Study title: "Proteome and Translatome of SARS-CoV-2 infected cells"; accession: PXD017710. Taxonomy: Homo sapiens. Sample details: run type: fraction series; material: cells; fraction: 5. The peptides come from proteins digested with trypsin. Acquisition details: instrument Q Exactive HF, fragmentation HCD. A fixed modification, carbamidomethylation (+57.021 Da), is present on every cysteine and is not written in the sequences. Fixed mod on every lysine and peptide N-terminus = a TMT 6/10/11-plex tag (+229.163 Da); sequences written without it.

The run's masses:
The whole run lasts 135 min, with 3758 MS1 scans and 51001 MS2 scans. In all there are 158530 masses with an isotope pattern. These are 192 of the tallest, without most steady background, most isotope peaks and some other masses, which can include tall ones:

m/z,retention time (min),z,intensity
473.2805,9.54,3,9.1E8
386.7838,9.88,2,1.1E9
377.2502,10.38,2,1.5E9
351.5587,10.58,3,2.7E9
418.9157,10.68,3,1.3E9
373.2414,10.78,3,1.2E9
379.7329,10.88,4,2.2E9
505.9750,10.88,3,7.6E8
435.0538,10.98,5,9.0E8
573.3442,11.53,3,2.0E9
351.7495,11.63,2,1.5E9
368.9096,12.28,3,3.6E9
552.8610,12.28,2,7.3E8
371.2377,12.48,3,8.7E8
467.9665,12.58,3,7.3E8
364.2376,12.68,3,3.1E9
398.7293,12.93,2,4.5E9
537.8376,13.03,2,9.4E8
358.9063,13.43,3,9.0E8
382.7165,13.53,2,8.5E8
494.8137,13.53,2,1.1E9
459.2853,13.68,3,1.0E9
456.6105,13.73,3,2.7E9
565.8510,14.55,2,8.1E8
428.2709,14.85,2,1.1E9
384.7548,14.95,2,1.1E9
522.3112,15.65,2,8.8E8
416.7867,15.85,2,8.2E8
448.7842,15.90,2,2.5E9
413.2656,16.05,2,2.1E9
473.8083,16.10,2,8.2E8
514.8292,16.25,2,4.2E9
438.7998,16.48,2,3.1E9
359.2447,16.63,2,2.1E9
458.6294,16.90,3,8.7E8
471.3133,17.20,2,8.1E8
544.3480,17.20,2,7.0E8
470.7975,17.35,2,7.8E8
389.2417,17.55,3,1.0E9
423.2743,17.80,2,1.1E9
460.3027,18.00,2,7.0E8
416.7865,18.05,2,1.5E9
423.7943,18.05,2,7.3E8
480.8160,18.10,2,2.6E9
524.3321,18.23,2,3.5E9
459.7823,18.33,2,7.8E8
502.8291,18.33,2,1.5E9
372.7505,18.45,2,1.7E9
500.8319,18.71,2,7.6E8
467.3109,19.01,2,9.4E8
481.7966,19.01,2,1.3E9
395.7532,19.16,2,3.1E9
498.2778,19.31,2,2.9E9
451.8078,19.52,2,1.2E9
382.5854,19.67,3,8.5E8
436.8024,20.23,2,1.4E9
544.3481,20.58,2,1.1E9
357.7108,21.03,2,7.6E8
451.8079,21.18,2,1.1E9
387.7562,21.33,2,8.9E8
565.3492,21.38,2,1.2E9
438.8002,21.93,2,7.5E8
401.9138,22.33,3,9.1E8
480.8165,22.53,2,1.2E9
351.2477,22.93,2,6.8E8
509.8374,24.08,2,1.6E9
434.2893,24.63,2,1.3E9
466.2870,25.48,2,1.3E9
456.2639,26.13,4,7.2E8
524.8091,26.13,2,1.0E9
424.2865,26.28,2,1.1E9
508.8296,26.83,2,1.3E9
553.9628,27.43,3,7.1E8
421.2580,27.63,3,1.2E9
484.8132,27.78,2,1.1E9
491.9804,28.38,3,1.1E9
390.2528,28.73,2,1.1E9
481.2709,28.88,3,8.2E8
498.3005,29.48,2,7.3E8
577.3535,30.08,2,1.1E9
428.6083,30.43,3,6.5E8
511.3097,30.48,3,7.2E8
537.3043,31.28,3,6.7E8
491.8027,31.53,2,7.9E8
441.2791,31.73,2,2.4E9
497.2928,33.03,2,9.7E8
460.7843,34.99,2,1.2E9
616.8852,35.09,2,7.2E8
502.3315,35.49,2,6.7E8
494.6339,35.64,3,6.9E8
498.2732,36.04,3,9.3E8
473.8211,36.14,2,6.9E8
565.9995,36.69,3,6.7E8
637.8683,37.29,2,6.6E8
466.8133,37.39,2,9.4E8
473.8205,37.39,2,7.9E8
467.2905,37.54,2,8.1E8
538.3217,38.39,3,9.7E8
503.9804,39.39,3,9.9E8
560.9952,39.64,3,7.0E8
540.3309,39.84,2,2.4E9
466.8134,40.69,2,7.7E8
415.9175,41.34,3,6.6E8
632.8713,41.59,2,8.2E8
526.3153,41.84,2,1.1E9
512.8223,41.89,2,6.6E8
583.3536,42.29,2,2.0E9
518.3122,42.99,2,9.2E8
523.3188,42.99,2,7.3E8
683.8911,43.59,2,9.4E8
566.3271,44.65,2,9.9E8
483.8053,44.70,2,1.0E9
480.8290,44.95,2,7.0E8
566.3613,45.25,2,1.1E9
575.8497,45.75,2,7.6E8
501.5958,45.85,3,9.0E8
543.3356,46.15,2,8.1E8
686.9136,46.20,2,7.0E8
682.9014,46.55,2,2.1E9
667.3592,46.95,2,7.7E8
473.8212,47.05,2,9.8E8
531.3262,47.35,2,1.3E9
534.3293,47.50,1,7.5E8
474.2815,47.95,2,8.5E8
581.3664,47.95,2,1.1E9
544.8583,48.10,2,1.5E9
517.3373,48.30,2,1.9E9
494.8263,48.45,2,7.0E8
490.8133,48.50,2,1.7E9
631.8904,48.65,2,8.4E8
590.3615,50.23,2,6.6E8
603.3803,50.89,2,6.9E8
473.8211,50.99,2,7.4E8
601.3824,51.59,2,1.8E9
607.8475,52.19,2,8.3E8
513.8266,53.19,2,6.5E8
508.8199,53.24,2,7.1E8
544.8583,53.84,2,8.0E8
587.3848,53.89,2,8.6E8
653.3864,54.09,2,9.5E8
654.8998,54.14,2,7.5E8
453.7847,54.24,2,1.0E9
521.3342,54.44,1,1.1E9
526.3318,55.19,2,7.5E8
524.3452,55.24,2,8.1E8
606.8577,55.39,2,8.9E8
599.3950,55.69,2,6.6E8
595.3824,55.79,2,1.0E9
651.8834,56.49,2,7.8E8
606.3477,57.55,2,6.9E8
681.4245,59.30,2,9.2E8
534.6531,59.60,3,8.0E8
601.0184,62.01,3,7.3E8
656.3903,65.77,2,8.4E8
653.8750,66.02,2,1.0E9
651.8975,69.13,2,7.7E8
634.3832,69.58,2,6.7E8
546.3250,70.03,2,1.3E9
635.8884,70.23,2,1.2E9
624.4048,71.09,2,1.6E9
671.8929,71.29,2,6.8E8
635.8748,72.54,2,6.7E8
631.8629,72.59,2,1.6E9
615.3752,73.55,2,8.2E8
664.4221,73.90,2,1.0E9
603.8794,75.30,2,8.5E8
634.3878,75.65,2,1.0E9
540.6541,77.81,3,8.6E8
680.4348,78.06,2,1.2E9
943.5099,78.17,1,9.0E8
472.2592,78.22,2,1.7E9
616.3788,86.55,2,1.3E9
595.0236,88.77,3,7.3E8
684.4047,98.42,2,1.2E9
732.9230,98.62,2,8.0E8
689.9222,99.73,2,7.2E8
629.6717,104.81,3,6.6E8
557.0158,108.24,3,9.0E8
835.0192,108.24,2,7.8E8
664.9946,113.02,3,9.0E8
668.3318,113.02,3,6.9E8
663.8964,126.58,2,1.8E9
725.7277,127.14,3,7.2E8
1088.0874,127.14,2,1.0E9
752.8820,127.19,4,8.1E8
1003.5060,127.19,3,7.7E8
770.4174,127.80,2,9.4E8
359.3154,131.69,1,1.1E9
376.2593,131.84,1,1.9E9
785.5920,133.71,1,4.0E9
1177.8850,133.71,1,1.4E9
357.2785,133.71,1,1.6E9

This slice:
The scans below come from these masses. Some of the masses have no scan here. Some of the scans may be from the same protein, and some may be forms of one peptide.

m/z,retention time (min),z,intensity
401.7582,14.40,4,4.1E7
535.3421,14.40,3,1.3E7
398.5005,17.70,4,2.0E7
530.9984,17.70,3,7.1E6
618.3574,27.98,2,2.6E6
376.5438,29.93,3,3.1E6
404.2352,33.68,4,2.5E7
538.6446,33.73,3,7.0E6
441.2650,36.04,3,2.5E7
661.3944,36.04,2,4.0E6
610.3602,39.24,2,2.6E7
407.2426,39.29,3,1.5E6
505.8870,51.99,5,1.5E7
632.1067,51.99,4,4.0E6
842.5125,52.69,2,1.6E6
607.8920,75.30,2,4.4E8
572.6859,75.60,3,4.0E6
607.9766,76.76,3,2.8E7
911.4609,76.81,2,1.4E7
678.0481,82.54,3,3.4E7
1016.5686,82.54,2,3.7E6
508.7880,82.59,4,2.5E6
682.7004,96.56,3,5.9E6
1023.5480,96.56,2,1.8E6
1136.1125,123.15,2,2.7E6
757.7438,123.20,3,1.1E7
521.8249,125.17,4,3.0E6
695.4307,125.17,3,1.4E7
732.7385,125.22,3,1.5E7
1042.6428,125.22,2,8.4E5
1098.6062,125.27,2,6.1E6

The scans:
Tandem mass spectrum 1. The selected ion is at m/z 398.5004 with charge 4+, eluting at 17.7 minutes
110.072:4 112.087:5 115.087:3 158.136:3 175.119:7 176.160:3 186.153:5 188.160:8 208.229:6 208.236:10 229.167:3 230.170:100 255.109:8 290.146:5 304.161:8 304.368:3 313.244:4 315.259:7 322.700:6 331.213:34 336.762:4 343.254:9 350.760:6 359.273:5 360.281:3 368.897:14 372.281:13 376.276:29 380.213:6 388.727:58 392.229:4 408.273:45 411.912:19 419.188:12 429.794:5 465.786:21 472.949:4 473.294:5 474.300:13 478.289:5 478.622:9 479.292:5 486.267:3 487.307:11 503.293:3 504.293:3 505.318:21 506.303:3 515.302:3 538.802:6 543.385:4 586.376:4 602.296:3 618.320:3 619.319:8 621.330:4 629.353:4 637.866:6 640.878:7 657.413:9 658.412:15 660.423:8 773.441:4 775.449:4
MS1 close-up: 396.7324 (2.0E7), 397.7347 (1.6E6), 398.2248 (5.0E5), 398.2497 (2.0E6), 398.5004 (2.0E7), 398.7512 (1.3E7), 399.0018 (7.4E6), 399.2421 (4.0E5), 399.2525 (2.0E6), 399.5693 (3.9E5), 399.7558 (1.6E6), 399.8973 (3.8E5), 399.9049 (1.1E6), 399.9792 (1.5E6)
Top candidate: LKDDREK [confident]
Explained peaks:
y1	376.276
y2	505.318
y3^2+	331.213
y4^2+	388.727
b1	343.254
b2^2+	350.760
b3^2+	408.273
b4^2+	465.786
y2-H2O	487.307
y3-NH3^2+	322.700
y4-NH3^2+	380.213
a1	315.259
imm R-NH3	112.087
cleaved tag	230.170

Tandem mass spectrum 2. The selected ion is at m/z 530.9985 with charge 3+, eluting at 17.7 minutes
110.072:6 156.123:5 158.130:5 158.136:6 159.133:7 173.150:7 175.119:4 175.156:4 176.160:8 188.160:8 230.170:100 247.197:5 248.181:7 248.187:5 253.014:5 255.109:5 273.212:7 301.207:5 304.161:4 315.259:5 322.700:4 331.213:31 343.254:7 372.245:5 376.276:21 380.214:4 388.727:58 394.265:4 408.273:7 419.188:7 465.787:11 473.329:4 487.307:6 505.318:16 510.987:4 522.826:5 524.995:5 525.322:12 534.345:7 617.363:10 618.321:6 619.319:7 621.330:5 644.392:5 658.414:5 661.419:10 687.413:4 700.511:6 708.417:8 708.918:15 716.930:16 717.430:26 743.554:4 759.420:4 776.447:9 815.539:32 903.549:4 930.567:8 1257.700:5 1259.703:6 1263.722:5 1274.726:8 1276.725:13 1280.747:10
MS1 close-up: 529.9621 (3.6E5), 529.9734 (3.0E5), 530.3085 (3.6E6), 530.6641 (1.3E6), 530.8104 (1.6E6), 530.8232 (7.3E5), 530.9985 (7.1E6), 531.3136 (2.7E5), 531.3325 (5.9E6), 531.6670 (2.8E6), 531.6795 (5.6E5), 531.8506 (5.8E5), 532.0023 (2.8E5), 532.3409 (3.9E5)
Same neutral mass as scan 1, in a different charge state and at about the same time. The peaks in common include that scan's b1, b3^2+, b4^2+, y1, y2, y3^2+ and y4^2+.
Top candidate: LKDDREK [confident]
Explained peaks:
y1	376.276
y2	505.318
y3	661.419
y3^2+	331.213
y4	776.447
y4^2+	388.727
b1	343.254
b2	700.511
b3	815.539
b3^2+	408.273
b4	930.567
b4^2+	465.787
y2-H2O	487.307
y3-NH3	644.392
y3-NH3^2+	322.700
y4-NH3	759.420
y4-NH3^2+	380.214
a1	315.259
precursor-H2O^3+	524.995
precursor-NH3^3+	525.322
cleaved tag	230.170

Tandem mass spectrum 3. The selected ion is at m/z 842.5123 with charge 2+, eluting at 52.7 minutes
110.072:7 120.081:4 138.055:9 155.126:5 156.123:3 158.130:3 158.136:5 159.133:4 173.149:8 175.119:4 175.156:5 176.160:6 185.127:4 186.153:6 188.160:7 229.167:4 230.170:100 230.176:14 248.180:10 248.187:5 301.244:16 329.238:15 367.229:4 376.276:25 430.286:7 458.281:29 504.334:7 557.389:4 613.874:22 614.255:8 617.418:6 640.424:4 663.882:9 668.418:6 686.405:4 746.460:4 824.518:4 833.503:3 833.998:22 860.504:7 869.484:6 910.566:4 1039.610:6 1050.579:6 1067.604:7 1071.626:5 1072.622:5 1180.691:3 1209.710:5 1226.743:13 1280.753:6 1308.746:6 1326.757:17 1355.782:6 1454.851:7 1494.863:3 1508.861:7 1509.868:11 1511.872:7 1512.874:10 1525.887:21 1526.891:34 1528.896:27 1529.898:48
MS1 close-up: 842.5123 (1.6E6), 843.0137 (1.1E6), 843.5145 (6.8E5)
Top candidate: VEPLRNELQK [confident]
Explained peaks:
y1	376.276
y2	504.334
y3	617.418
y4	746.460
y5	860.504
y8	1226.743
y8^2+	613.874
y9	1355.782
b1	329.238
b2	458.281
b4	668.418
b5	824.518
b7	1067.604
b8	1180.691
b9	1308.746
y8-NH3	1209.710
b7-NH3	1050.579
a1	301.244
a2	430.286
a4	640.424
a7	1039.610
a9	1280.753
precursor-H2O^2+	833.503
precursor-NH3^2+	833.998
cleaved tag	230.170

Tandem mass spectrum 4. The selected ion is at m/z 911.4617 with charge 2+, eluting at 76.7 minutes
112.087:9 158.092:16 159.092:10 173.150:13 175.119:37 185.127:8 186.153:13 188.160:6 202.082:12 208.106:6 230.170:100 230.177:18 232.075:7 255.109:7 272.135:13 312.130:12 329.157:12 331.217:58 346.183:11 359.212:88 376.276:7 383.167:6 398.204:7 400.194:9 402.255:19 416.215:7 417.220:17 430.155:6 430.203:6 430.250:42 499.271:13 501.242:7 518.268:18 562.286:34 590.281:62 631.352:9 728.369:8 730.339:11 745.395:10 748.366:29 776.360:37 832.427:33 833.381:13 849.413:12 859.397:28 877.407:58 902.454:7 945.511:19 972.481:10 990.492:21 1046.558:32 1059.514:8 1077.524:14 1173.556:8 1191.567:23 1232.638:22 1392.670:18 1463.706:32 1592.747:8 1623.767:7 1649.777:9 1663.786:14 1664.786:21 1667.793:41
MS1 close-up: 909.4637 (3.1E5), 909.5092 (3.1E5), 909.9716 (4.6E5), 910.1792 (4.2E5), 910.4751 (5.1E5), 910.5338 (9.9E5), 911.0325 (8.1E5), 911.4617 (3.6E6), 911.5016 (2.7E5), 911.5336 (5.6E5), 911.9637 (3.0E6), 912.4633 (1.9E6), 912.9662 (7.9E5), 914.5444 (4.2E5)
Top candidate: EACWTISNITAGNR [confident]
Explained peaks:
y1	175.119
y3	346.183
y4	417.220
y5	518.268
y6	631.352
y7	745.395
y8	832.427
y9	945.511
y10	1046.558
y11	1232.638
y12	1392.670
y13	1463.706
b1	359.212
b2	430.250
b3	590.281
b4	776.360
b5	877.407
b6	990.492
b7	1077.524
b8	1191.567
y1-NH3	158.092
y2-NH3	272.135
y3-NH3	329.157
y4-NH3	400.194
y5-NH3	501.242
y7-NH3	728.369
b5-H2O	859.397
b6-H2O	972.481
b7-H2O	1059.514
b8-H2O	1173.556
a1	331.217
a2	402.255
a3	562.286
a4	748.366
a5	849.413
precursor-H2O^2+	902.454
internal SN	202.082
internal AC	232.075
internal TISN	416.215
imm R-NH3	112.087
imm W	159.092
cleaved tag	230.170

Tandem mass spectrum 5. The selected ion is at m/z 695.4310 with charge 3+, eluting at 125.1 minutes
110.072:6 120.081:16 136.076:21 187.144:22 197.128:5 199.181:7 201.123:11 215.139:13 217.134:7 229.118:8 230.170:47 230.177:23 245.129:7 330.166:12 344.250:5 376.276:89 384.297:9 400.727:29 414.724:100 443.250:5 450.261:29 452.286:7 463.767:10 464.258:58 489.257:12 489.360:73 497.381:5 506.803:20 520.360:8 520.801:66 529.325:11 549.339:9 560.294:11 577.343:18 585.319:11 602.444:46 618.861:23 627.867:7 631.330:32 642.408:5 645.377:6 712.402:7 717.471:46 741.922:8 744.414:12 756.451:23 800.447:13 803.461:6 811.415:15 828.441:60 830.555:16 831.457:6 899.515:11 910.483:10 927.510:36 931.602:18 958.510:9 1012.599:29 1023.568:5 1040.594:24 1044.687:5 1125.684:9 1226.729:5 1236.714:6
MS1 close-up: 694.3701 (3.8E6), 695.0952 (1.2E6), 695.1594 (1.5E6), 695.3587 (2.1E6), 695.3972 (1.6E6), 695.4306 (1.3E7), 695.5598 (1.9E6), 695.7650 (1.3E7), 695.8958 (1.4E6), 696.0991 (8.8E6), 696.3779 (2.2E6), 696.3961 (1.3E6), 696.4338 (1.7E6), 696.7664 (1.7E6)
Top candidate: RESPEVLLTLDILK [confident]
Explained peaks:
y1	376.276
y2	489.360
y3	602.444
y4	717.471
y5	830.555
y6	931.602
y7	1044.687
b5	828.441
b5^2+	414.724
b6	927.510
b6^2+	464.258
b7	1040.594
b7^2+	520.801
b8^2+	577.343
b9^2+	627.867
b11^2+	741.922
b3-NH3	585.319
b5-NH3	811.415
b6-NH3	910.483
b7-NH3	1023.568
b9-H2O	1236.714
b9-H2O^2+	618.861
a5	800.447
a6	899.515
a7	1012.599
internal LT-CO	187.144
internal LT-H2O	197.128
internal EV-CO	201.123
internal LT	215.139
internal EV	229.118
internal TLD	330.166
internal LTLD	443.250
cleaved tag	230.170

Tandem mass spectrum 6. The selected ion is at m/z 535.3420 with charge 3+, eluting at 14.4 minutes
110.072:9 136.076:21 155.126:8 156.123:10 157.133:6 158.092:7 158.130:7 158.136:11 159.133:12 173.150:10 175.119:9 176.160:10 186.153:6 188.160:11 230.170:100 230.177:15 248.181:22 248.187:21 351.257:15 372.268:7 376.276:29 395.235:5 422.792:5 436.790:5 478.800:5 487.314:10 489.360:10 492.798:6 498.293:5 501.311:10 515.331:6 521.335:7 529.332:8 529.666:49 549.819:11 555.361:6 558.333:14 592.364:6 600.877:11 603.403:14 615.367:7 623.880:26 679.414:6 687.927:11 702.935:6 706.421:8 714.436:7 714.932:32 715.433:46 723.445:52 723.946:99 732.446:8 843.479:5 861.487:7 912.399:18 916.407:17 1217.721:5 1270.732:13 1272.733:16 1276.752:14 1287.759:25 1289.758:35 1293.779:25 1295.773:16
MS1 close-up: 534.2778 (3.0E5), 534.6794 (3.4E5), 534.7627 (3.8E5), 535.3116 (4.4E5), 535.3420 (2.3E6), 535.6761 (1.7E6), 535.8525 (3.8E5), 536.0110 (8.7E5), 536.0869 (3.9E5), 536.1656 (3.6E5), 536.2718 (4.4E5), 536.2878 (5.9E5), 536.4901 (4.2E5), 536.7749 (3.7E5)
Top candidate: KREENLK [confident]
Explained peaks:
y1	376.276
y2	489.360
y3	603.403
y4	732.446
y5	861.487
b2^2+	372.268
b3^2+	436.790
b4^2+	501.311
b5^2+	558.333
y4-H2O	714.436
y5-H2O	843.479
b4-NH3^2+	492.798
b5-NH3^2+	549.819
precursor-NH3^3+	529.666
cleaved tag	230.170

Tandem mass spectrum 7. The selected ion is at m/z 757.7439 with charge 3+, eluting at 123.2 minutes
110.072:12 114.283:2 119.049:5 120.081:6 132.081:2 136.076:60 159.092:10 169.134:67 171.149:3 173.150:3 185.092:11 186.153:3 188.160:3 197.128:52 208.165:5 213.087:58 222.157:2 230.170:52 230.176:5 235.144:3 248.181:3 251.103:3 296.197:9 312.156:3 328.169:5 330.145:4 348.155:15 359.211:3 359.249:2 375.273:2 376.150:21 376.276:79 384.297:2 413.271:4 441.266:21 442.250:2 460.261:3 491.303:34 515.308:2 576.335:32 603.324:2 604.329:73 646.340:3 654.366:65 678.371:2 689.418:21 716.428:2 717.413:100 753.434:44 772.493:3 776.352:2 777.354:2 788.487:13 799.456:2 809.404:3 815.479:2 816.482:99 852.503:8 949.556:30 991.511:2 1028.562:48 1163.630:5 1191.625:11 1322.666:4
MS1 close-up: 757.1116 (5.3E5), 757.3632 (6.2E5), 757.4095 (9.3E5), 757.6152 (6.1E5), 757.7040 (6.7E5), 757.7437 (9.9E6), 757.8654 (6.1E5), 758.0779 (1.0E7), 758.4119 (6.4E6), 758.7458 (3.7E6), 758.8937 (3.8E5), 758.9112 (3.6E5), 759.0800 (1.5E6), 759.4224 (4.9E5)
Top candidate: PNYIVPDYMPVVYDK [confident]
Explained peaks:
y1	376.276
y2	491.303
y3	654.366
y4	753.434
y5	852.503
y6	949.556
b2	441.266
b3	604.329
b4	717.413
b5	816.482
b7	1028.562
b8	1191.625
b9	1322.666
y1-NH3	359.249
b5-NH3	799.456
a2	413.271
a3	576.335
a4	689.418
a5	788.487
a8	1163.630
internal VP-CO	169.134
internal PD-CO	185.092
internal VP	197.128
internal PD	213.087
internal PVV	296.197
internal VPD	312.156
internal MPV	328.169
internal PDY	376.150
imm Y	136.076
cleaved tag	230.170

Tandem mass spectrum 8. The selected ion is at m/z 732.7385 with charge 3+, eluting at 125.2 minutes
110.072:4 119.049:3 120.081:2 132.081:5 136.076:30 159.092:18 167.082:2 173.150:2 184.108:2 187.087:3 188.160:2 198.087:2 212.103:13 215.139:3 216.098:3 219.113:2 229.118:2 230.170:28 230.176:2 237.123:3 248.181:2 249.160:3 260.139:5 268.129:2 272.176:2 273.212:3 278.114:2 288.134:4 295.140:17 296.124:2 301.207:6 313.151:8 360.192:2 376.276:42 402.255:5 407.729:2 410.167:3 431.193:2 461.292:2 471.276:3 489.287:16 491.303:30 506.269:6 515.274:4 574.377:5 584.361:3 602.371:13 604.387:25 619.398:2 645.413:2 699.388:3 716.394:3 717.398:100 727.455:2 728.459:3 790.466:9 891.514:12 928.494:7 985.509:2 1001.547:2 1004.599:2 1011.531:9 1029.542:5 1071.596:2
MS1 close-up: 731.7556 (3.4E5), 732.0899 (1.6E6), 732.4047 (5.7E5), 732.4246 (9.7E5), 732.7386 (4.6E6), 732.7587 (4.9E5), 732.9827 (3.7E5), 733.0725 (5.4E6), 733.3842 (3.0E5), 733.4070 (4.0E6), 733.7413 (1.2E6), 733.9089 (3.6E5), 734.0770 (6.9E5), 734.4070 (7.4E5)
Top candidate: ATSIDPNTYITWIDK [confident]
Explained peaks:
y1	376.276
y2	491.303
y3	604.387
y4	790.466
y5	891.514
y6	1004.599
b1	301.207
b2	402.255
b3	489.287
b4	602.371
b5	717.398
b7	928.494
b8	1029.542
b3-H2O	471.276
b4-H2O	584.361
b5-H2O	699.388
b8-H2O	1011.531
a1	273.212
a3	461.292
a4	574.377
a8	1001.547
internal PN-CO	184.108
internal NT-H2O	198.087
internal PN	212.103
internal IT	215.139
internal NT	216.098
internal ID	229.118
internal TW-CO	260.139
internal TW	288.134
internal PNT-H2O	295.140
internal PNT	313.151
imm Y	136.076
imm W	159.092
cleaved tag	230.170

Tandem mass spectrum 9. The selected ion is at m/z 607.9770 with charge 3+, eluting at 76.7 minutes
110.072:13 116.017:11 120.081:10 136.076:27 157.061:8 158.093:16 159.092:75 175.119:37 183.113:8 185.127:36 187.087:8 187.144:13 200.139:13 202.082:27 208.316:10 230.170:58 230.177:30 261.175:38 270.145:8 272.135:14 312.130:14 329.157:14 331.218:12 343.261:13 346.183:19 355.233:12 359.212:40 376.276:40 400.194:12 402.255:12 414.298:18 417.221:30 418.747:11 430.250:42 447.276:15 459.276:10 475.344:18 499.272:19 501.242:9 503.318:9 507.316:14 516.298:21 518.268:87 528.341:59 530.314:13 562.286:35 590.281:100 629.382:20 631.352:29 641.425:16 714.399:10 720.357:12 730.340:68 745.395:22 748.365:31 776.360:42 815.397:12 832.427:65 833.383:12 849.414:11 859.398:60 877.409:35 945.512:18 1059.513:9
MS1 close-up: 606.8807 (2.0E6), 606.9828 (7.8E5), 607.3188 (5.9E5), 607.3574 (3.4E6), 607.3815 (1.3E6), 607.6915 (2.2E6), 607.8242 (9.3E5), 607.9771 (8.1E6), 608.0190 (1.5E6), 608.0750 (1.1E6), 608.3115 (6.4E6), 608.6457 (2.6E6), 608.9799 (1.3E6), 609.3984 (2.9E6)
The same neutral mass as scan 4, in a different charge state and at about the same time. The peaks in common include that scan's y1, y3, y4, y5, y6, y7, y8 and y9.
Top candidate: EACWTISNITAGNR [confident]
Explained peaks:
y1	175.119
y3	346.183
y4	417.221
y5	518.268
y6	631.352
y7	745.395
y8	832.427
y9	945.512
b1	359.212
b2	430.250
b3	590.281
b4	776.360
b5	877.409
y1-NH3	158.093
y2-NH3	272.135
y3-NH3	329.157
y4-NH3	400.194
y5-NH3	501.242
y8-NH3	815.397
b5-H2O	859.398
b7-H2O	1059.513
a1	331.218
a2	402.255
a3	562.286
a4	748.365
a5	849.414
internal SN	202.082
imm W	159.092
cleaved tag	230.170

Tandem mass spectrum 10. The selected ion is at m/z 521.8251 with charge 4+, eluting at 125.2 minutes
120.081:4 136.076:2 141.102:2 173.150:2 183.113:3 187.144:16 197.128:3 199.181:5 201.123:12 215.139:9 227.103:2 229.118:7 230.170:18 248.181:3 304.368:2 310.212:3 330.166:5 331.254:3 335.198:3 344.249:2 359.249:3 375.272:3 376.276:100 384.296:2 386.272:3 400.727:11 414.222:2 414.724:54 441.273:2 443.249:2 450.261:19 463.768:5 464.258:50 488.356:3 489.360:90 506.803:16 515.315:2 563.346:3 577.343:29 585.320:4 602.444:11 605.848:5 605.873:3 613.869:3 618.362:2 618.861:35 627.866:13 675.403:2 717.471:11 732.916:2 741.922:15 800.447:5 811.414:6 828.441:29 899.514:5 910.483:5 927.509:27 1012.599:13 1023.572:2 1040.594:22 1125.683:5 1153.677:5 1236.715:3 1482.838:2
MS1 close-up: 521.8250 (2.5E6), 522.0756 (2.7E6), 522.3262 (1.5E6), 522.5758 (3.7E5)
The same neutral mass as scan 5, in a different charge state and at about the same time. Shared peaks include that scan's b7, b8^2+, b9^2+, b11^2+, y1, y2, y3 and y4.
Top candidate: RESPEVLLTLDILK [confident]
Explained peaks:
y1	376.276
y2	489.360
y3	602.444
y4	717.471
b1	386.272
b2	515.315
b5	828.441
b5^2+	414.724
b6	927.509
b6^2+	464.258
b7	1040.594
b8	1153.677
b8^2+	577.343
b9^2+	627.866
b11	1482.838
b11^2+	741.922
y1-NH3	359.249
b3-NH3	585.320
b5-NH3	811.414
b6-NH3	910.483
b7-NH3	1023.572
b9-H2O	1236.715
b9-H2O^2+	618.861
b10-H2O^2+	675.403
b11-H2O^2+	732.916
a5	800.447
a6	899.514
a7	1012.599
a8	1125.683
internal LT-CO	187.144
internal LT-H2O	197.128
internal EV-CO	201.123
internal LT	215.139
internal PE	227.103
internal EV	229.118
internal TLD	330.166
internal LTLD	443.249
cleaved tag	230.170

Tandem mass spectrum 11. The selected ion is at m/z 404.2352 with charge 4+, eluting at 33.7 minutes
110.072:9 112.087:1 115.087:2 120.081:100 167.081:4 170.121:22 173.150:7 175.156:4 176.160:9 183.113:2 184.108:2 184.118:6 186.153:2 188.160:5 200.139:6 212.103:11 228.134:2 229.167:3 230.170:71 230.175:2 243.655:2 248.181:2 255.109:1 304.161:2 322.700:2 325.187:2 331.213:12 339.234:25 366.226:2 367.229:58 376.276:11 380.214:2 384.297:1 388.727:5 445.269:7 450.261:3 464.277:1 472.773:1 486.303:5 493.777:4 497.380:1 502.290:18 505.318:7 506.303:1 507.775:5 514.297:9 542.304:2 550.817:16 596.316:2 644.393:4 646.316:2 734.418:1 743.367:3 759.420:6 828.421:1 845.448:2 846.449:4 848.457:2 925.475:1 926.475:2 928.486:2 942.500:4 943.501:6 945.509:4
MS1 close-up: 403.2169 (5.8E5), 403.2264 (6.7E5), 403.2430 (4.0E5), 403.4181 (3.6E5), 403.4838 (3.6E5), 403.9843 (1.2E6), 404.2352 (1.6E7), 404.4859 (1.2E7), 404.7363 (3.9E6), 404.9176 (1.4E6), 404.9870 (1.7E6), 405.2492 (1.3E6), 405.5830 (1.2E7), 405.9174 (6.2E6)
Top candidate: HFPNIDREK [confident]
Explained peaks:
y1	376.276
y2	505.318
y3^2+	331.213
y4^2+	388.727
y5^2+	445.269
y6^2+	502.290
y7^2+	550.817
b1	367.229
b1^2+	184.118
b2	514.297
y3-NH3	644.393
y3-NH3^2+	322.700
y4-NH3	759.420
y4-NH3^2+	380.214
y6-NH3^2+	493.777
y7-NH3^2+	542.304
a1	339.234
a2	486.303
internal PN-CO	184.108
internal NI-CO	200.139
internal PN	212.103
internal NI	228.134
internal PNI	325.187
internal PNIDR	596.316
imm H	110.072
imm R-NH3	112.087
imm F	120.081
cleaved tag	230.170

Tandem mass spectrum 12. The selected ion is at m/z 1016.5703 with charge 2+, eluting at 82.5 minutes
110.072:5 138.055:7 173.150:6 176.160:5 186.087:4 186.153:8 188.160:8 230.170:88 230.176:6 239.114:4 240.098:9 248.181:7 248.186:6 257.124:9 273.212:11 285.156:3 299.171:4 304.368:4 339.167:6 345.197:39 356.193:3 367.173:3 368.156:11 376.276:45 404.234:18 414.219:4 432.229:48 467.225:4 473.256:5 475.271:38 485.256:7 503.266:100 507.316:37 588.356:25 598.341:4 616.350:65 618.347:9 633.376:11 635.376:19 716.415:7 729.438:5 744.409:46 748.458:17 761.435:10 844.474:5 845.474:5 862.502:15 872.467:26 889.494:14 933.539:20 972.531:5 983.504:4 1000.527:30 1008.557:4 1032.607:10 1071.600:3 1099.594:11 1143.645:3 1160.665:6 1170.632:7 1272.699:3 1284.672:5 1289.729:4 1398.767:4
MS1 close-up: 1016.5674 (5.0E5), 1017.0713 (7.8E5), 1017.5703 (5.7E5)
Top candidate: DSAIQQQVANLQMK [confident]
Explained peaks:
y1	376.276
y2	507.316
y3	635.376
y4	748.458
y5	862.502
y6	933.539
y7	1032.607
y8	1160.665
y13^2+	844.474
b1	345.197
b2	432.229
b3	503.266
b4	616.350
b5	744.409
b6	872.467
b7	1000.527
b8	1099.594
b9	1170.632
b10	1284.672
y3-NH3	618.347
y5-NH3	845.474
y8-NH3	1143.645
b2-H2O	414.219
b3-H2O	485.256
b4-H2O	598.341
b7-NH3	983.504
a2	404.234
a3	475.271
a4	588.356
a5	716.415
a7	972.531
a8	1071.600
internal AN	186.087
internal QQ	257.124
internal VAN	285.156
internal QVA	299.171
internal QQV	356.193
cleaved tag	230.170

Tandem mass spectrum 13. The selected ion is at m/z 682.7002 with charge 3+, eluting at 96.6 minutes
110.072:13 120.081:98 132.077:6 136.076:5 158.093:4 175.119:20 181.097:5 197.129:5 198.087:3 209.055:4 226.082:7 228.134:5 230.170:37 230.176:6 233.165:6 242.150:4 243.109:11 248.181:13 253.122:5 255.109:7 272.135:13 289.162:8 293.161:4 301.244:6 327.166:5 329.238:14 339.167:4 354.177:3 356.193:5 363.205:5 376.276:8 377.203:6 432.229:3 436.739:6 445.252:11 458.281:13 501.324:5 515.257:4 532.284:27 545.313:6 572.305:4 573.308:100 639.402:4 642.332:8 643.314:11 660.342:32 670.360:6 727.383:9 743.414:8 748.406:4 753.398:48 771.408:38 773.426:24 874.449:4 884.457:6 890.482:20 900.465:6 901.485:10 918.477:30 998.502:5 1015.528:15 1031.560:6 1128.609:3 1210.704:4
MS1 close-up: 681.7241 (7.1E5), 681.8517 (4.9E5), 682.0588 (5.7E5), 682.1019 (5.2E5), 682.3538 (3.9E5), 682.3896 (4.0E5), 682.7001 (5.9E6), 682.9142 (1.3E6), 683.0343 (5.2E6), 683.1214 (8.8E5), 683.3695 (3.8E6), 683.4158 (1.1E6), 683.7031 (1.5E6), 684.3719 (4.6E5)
Top candidate: VEDPTFLNQLQSGVNR [confident]
Explained peaks:
y1	175.119
y2	289.162
y4	445.252
y5	532.284
y6	660.342
y7	773.426
y8	901.485
y9	1015.528
y10	1128.609
b1	329.238
b2	458.281
b3	573.308
b4	670.360
b5	771.408
b6	918.477
b7	1031.560
y1-NH3	158.093
y2-NH3	272.135
y5-NH3	515.257
y6-H2O	642.332
y6-NH3	643.314
y8-NH3	884.457
y9-NH3	998.502
b5-H2O	753.398
b6-H2O	900.465
a1	301.244
a3	545.313
a5	743.414
a6	890.482
internal LN	228.134
internal QL	242.150
internal NQ	243.109
internal LNQ	356.193
imm F	120.081
cleaved tag	230.170

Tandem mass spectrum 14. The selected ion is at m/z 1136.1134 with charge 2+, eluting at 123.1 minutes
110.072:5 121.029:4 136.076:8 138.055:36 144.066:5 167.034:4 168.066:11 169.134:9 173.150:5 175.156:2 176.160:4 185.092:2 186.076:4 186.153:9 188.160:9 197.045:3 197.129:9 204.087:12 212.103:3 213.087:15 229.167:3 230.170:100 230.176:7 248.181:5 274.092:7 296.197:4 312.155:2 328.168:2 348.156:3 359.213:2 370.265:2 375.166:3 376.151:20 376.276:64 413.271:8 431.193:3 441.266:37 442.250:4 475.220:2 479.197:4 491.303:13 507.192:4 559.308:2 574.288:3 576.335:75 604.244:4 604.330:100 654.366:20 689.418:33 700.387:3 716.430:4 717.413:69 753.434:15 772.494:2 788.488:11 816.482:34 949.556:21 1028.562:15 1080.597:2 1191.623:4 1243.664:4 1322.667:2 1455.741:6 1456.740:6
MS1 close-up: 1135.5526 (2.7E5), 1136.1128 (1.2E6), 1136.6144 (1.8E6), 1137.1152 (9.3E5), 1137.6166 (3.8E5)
Same neutral mass as scan 7, in a different charge state and at about the same time. Shared peaks include scan 7's b7, b8, b9, y1, y2, y3, y4 and y6.
Top candidate: PNYIVPDYMPVVYDK [confident]
Explained peaks:
y1	376.276
y2	491.303
y3	654.366
y4	753.434
y6	949.556
y7	1080.597
y8	1243.664
y10	1455.741
b2	441.266
b3	604.330
b4	717.413
b5	816.482
b7	1028.562
b8	1191.623
b9	1322.667
b4-NH3	700.387
a2	413.271
a3	576.335
a4	689.418
a5	788.488
internal VP-CO	169.134
internal PD-CO	185.092
internal VP	197.129
internal PD	213.087
internal PVV	296.197
internal VPD	312.155
internal MPV	328.168
internal PDY	376.151
internal VPDY	475.220
internal PDYM	507.192
internal PVVYD	574.288
internal PDYMP	604.244
imm Y	136.076
cleaved tag	230.170
y10 isotope	1456.740

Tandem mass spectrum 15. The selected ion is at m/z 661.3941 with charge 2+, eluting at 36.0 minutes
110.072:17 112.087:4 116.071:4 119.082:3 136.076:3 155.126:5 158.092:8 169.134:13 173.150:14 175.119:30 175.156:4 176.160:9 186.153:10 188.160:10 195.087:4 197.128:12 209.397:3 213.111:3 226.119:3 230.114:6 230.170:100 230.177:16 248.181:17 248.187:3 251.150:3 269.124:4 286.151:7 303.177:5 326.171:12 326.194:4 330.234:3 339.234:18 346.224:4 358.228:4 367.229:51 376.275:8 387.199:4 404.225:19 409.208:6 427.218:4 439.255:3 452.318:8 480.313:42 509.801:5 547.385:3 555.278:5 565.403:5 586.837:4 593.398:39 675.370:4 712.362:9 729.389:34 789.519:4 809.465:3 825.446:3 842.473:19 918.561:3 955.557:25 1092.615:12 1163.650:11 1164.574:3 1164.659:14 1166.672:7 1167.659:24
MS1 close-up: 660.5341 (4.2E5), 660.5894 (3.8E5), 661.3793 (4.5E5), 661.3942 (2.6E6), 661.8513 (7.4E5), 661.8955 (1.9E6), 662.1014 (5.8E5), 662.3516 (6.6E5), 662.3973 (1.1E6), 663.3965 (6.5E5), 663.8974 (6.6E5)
Top candidate: HLLPVETQR [confident]
Explained peaks:
y1	175.119
y2	303.177
y3	404.225
y6	729.389
y7	842.473
y8	955.557
b1	367.229
b2	480.313
b3	593.398
b5	789.519
b6	918.561
y1-NH3	158.092
y2-NH3	286.151
y3-NH3	387.199
y6-NH3	712.362
y7-NH3	825.446
a1	339.234
a2	452.318
a3	565.403
internal PV-CO	169.134
internal PV	197.128
internal TQ	230.114
internal PVE	326.171
internal PVET	427.218
internal LPVE	439.255
internal PVETQ	555.278
imm H	110.072
imm R-NH3	112.087
cleaved tag	230.170

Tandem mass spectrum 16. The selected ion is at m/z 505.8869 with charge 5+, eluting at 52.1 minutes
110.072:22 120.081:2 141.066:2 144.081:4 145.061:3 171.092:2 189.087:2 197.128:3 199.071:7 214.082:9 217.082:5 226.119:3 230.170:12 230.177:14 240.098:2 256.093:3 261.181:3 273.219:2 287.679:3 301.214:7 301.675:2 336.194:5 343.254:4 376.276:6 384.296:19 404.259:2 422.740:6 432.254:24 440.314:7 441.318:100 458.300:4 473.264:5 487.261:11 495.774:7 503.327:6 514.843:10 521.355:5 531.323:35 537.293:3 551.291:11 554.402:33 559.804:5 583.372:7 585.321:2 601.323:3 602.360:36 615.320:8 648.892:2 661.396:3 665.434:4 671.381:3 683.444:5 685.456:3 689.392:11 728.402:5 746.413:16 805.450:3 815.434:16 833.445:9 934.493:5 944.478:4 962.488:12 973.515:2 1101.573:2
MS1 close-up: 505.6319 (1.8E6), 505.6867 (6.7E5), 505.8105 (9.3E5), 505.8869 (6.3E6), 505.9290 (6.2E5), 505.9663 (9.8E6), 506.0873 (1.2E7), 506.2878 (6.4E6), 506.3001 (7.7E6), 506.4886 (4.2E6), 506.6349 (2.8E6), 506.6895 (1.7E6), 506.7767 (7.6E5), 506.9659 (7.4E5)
Top candidate: RSELEEQQMHLNVGLRK [confident]
Explained peaks:
y1	376.276
y6^2+	458.300
y7^2+	514.843
y8^2+	583.372
y9^2+	648.892
b3^2+	301.675
b5^2+	422.740
b6	973.515
b6^2+	487.261
b7	1101.573
b7^2+	551.291
b8^2+	615.320
y4-NH3	685.456
b3-NH3	585.321
imm H	110.072
cleaved tag	230.170

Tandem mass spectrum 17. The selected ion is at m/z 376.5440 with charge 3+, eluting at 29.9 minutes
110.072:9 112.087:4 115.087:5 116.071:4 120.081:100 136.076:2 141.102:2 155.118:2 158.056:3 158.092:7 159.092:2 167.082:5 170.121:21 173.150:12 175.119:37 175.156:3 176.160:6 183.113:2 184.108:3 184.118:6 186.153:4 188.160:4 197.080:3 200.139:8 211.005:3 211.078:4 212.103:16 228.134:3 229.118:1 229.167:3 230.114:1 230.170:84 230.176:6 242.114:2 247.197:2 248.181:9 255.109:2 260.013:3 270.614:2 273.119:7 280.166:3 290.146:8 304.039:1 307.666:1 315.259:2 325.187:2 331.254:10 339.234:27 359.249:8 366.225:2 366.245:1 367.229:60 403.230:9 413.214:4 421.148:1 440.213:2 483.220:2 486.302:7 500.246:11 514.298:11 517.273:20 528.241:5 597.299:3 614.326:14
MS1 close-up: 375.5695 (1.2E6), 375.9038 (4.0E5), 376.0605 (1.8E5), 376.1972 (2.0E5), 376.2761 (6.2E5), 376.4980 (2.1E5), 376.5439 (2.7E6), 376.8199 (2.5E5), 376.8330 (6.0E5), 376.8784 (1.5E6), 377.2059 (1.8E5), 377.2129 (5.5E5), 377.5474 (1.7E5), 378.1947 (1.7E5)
Relative to scan 11, this peptide measures about 486.30 Da lighter. Recurring here: scan 11's b1, b1^2+ and b2. Moved by the same mass, divided by the ion's charge: scan 11's y7^2+ to 307.666 (y5^2+ here).
Top candidate: HFPNIDR [confident]
Explained peaks:
y1	175.119
y2	290.146
y3	403.230
y4	517.273
y5	614.326
y5^2+	307.666
b1	367.229
b1^2+	184.118
b2	514.298
y1-NH3	158.092
y2-NH3	273.119
y4-NH3	500.246
y5-NH3	597.299
a1	339.234
a2	486.302
internal PN-CO	184.108
internal NI-CO	200.139
internal PN	212.103
internal NI	228.134
internal ID	229.118
internal PNI	325.187
internal PNID	440.213
imm H	110.072
imm R-NH3	112.087
imm F	120.081
cleaved tag	230.170

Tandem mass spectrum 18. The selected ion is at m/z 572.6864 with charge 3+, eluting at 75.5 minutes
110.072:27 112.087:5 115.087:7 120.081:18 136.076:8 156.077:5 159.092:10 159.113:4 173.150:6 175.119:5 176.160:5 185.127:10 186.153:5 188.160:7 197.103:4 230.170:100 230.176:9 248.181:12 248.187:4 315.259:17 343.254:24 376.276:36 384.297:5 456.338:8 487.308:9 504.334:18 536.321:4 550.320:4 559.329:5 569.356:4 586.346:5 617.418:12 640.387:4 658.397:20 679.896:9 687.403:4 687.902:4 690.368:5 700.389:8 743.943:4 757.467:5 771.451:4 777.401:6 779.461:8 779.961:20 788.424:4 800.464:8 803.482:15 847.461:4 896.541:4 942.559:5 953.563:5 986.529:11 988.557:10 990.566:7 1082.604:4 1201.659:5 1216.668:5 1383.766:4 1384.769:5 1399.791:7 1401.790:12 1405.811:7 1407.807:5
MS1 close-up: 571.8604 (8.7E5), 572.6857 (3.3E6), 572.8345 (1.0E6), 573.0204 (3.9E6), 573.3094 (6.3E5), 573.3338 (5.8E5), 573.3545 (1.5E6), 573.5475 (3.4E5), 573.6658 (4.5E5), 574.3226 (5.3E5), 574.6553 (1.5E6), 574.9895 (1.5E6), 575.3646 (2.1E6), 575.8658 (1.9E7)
Top candidate: IIDSVRGELQK [confident]
Explained peaks:
y1	376.276
y2	504.334
y3	617.418
y5	803.482
y10^2+	687.403
b1	343.254
b2	456.338
b4	658.397
b5	757.467
b8^2+	550.320
y2-NH3	487.308
y6-NH3	942.559
b4-H2O	640.387
b6-NH3	896.541
b7-NH3	953.563
b8-NH3	1082.604
a1	315.259
imm R-NH3	112.087
cleaved tag	230.170
y10^2+ isotope	687.902

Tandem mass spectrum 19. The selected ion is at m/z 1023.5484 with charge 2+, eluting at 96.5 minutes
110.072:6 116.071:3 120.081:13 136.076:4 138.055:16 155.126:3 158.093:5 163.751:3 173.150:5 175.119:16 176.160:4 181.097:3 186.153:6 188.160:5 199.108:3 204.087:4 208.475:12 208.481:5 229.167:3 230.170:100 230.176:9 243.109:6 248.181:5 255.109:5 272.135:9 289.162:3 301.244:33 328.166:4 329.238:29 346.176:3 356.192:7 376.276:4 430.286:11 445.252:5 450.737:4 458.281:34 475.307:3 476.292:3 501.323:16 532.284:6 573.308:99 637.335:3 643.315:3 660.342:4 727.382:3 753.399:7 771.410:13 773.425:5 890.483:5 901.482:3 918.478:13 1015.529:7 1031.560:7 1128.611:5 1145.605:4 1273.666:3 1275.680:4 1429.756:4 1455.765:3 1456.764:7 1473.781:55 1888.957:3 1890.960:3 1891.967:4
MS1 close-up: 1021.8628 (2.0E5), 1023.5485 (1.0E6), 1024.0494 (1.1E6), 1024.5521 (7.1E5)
Same neutral mass as scan 13, in a different charge state and at about the same time. Shared peaks include scan 13's y2, y4, y5, y6, y7, y8, y9 and y10.
Top candidate: VEDPTFLNQLQSGVNR [confident]
Explained peaks:
y1	175.119
y2	289.162
y4	445.252
y5	532.284
y6	660.342
y7	773.425
y8	901.482
y9	1015.529
y10	1128.611
y11	1275.680
y13	1473.781
b1	329.238
b2	458.281
b3	573.308
b5	771.410
b6	918.478
b7	1031.560
b8	1145.605
b9	1273.666
y1-NH3	158.093
y2-NH3	272.135
y6-NH3	643.315
y13-H2O	1455.765
y13-NH3	1456.764
b5-H2O	753.399
a1	301.244
a2	430.286
a6	890.483
internal PT-H2O	181.097
internal PT	199.108
internal NQ	243.109
internal PTF-H2O	328.166
internal PTF	346.176
internal LNQ	356.192
imm F	120.081
cleaved tag	230.170

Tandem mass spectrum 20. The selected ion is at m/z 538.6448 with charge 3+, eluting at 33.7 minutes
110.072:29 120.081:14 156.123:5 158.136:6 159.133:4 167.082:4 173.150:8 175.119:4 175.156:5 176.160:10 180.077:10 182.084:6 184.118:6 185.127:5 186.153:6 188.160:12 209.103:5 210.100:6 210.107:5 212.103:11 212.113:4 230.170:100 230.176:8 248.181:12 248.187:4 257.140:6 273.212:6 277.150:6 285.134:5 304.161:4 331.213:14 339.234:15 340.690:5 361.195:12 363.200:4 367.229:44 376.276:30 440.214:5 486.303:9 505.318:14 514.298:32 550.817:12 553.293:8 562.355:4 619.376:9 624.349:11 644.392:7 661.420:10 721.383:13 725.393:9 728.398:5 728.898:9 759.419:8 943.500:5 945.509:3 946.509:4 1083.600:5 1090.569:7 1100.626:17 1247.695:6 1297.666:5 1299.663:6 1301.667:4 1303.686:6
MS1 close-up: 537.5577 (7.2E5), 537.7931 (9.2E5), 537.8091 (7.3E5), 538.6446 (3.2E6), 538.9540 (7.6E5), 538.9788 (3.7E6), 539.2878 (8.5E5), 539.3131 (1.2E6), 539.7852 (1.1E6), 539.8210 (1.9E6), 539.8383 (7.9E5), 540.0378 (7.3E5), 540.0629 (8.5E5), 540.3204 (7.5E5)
Same neutral mass as scan 11, at another charge and at about the same time. Recurring here: scan 11's b1, b1^2+, b2, y1, y2, y3^2+ and y7^2+.
Top candidate: HFPNIDREK [confident]
Explained peaks:
y1	376.276
y2	505.318
y3	661.420
y3^2+	331.213
y7	1100.626
y7^2+	550.817
y8	1247.695
y8^2+	624.349
b1	367.229
b1^2+	184.118
b2	514.298
b4	725.393
b4^2+	363.200
y3-NH3	644.392
y4-NH3	759.419
y7-NH3	1083.600
a1	339.234
a2	486.303
internal PN	212.103
internal PNID	440.214
imm H	110.072
imm F	120.081
cleaved tag	230.170

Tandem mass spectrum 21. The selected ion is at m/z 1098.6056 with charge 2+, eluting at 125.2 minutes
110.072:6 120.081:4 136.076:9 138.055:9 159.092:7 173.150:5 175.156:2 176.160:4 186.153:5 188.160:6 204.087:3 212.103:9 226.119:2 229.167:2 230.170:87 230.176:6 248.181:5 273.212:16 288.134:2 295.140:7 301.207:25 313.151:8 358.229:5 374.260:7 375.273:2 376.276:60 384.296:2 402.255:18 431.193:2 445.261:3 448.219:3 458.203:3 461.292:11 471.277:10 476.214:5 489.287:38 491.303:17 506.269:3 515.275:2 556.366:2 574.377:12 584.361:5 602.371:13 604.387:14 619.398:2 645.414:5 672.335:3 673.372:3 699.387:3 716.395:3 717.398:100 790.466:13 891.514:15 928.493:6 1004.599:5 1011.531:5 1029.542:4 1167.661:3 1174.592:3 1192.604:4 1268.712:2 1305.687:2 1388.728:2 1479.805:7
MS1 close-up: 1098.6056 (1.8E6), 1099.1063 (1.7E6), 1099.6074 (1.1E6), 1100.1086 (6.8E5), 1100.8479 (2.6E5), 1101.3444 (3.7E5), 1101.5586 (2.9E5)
Same neutral mass as scan 8, at another charge and at about the same time. Shared peaks include scan 8's b7, b8, y1, y2, y3, y4, y5 and y6.
Top candidate: ATSIDPNTYITWIDK [confident]
Explained peaks:
y1	376.276
y2	491.303
y3	604.387
y4	790.466
y5	891.514
y6	1004.599
y7	1167.661
y8	1268.712
y10	1479.805
b1	301.207
b2	402.255
b3	489.287
b4	602.371
b5	717.398
b7	928.493
b8	1029.542
b9	1192.604
b10	1305.687
b3-H2O	471.277
b4-H2O	584.361
b5-H2O	699.387
b8-H2O	1011.531
b9-H2O	1174.592
b11-H2O	1388.728
a1	273.212
a2	374.260
a3	461.292
a4	574.377
internal PN	212.103
internal TW	288.134
internal PNT-H2O	295.140
internal PNT	313.151
internal PNTY	476.214
imm Y	136.076
imm W	159.092
cleaved tag	230.170

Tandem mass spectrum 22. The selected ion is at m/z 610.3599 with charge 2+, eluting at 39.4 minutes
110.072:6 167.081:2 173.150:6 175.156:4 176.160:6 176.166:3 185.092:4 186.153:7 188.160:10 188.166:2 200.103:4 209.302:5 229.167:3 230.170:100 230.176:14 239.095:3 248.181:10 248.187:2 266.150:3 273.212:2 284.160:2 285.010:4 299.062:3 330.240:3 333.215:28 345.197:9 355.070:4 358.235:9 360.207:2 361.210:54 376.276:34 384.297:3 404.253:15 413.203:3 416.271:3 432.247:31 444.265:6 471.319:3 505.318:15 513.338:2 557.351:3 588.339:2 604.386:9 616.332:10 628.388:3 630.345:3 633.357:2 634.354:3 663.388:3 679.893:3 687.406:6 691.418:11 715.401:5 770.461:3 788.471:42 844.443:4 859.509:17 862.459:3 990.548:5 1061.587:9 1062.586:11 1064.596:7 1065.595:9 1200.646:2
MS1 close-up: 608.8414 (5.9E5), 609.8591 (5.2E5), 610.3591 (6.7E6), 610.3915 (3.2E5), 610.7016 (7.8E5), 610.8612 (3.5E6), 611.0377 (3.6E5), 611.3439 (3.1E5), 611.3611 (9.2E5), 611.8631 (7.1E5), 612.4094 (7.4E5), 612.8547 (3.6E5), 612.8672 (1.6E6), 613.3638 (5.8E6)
Top candidate: MAPSVEK [confident]
Explained peaks:
y1	376.276
y2	505.318
y3	604.386
y4	691.418
y5	788.471
y6	859.509
b1	361.210
b2	432.247
b4	616.332
b5	715.401
b6	844.443
y5-H2O	770.461
a1	333.215
a2	404.253
a4	588.339
a5	687.406
internal PS-H2O	167.081
internal PS	185.092
internal PSV-H2O	266.150
internal PSV	284.160
internal PSVE	413.203
cleaved tag	230.170

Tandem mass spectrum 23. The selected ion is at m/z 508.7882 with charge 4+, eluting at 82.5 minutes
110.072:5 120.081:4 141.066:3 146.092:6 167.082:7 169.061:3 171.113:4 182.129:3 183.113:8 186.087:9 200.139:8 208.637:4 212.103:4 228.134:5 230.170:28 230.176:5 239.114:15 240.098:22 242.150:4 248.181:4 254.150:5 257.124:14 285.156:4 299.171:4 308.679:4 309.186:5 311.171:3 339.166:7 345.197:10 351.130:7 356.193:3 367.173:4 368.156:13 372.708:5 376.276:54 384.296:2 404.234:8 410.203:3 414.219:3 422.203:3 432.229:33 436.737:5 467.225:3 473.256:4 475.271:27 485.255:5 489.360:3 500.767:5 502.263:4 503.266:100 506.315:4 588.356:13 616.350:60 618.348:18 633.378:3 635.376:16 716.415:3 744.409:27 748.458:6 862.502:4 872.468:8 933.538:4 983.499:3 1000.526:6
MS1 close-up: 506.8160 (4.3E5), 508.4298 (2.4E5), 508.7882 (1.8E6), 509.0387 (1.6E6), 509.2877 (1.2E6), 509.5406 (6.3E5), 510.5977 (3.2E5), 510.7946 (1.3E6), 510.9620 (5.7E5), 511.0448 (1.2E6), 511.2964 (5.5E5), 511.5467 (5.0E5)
Same neutral mass as scan 12, at another charge and at about the same time. Shared peaks include that scan's b5, b6, b7, y1, y3, y4, y5 and y6.
Top candidate: DSAIQQQVANLQMK [confident]
Explained peaks:
y1	376.276
y3	635.376
y4	748.458
y5	862.502
y6	933.538
b1	345.197
b2	432.229
b3	503.266
b4	616.350
b5	744.409
b6	872.468
b7	1000.526
y3-NH3	618.348
b2-H2O	414.219
b3-H2O	485.255
b7-NH3	983.499
a2	404.234
a3	475.271
a4	588.356
a5	716.415
internal VA	171.113
internal AN	186.087
internal QV-CO	200.139
internal QV	228.134
internal IQ	242.150
internal QQ	257.124
internal VAN	285.156
internal QVA	299.171
internal QQV	356.193
cleaved tag	230.170

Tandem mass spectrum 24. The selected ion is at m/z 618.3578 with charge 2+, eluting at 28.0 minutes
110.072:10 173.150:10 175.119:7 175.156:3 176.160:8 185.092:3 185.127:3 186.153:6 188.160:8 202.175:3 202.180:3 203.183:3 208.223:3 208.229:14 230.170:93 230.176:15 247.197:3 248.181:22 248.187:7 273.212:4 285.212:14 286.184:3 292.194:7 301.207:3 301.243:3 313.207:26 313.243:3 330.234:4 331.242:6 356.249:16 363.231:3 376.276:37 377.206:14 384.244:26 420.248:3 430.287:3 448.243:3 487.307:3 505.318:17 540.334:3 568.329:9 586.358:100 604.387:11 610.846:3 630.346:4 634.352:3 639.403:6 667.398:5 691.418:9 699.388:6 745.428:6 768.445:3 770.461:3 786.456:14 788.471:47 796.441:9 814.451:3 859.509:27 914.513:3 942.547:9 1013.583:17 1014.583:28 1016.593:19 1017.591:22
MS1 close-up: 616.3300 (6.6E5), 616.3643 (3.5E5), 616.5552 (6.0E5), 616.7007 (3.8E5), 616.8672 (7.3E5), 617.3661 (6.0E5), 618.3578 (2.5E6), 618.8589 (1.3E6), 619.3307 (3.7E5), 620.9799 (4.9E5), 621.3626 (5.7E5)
Against scan 22, the neutral mass is about 16.00 Da heavier. Recurring here: scan 22's y1, y2, y3, y4, y5 and y6. Shifted by that mass: scan 22's b1 to 377.206, b2 to 448.243.
Top candidate: M[+15.9949]APSVEK [confident]
Explained peaks:
y1	376.276
y2	505.318
y3	604.387
y4	691.418
y5	788.471
y6	859.509
b1	377.206
b2	448.243
y2-H2O	487.307
y5-H2O	770.461
b2-CH4SO	384.244
b4-CH4SO	568.329
b5-CH4SO	667.398
b6-CH4SO	796.441
a2	420.248
precursor-CH4SO^2+	586.358
cleaved tag	230.170

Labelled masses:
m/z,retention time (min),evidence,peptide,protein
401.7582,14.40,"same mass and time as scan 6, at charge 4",KREENLK,DYNC1H1
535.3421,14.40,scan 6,KREENLK,DYNC1H1
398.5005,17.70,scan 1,LKDDREK,DYNC1H1
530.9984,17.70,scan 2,LKDDREK,DYNC1H1
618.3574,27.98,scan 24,M[+15.9949]APSVEK,DYNC1H1
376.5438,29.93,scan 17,HFPNIDR,DYNC1H1
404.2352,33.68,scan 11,HFPNIDREK,DYNC1H1
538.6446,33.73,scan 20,HFPNIDREK,DYNC1H1
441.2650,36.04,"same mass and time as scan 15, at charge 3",HLLPVETQR,DYNC1H1
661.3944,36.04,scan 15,HLLPVETQR,DYNC1H1
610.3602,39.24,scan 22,MAPSVEK,DYNC1H1
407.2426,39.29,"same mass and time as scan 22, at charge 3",MAPSVEK,DYNC1H1
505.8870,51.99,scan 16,RSELEEQQMHLNVGLRK,DYNC1H1
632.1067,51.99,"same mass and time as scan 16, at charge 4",RSELEEQQMHLNVGLRK,DYNC1H1
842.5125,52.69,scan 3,VEPLRNELQK,DYNC1H1
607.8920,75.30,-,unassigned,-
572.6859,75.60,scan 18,IIDSVRGELQK,DYNC1H1
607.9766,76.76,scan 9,EACWTISNITAGNR,KPNA1 (or a close relative)
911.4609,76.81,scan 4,EACWTISNITAGNR,KPNA1 (or a close relative)
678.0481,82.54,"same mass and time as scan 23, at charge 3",DSAIQQQVANLQMK,DYNC1H1
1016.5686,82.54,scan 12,DSAIQQQVANLQMK,DYNC1H1
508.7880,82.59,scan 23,DSAIQQQVANLQMK,DYNC1H1
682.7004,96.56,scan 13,VEDPTFLNQLQSGVNR,DYNC1H1
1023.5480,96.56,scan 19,VEDPTFLNQLQSGVNR,DYNC1H1
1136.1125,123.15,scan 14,PNYIVPDYMPVVYDK,DYNC1H1
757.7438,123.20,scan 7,PNYIVPDYMPVVYDK,DYNC1H1
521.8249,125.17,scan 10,RESPEVLLTLDILK,DYNC1H1
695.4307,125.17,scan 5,RESPEVLLTLDILK,DYNC1H1
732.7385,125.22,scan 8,ATSIDPNTYITWIDK,DYNC1H1
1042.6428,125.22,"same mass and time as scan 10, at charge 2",RESPEVLLTLDILK,DYNC1H1
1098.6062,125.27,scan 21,ATSIDPNTYITWIDK,DYNC1H1

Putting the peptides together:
- Scans 1, 2, 3, 5, 6, 7, 8, 10, 11, 12, 13, 14, 15, 16, 17, 18, 19, 20, 21, 22, 23 and 24: 14 peptides of Cytoplasmic dynein 1 heavy chain 1 (DYNC1H1, Q14204). These scans cover residues 178-184, 236-251, 292-305, 441-447, 1229-1242, 1290-1296, 1559-1567, 1730-1744, 2287-2297, 2857-2865, 3118-3132, 3191-3207 and 3409-3418 of its 4646 residues.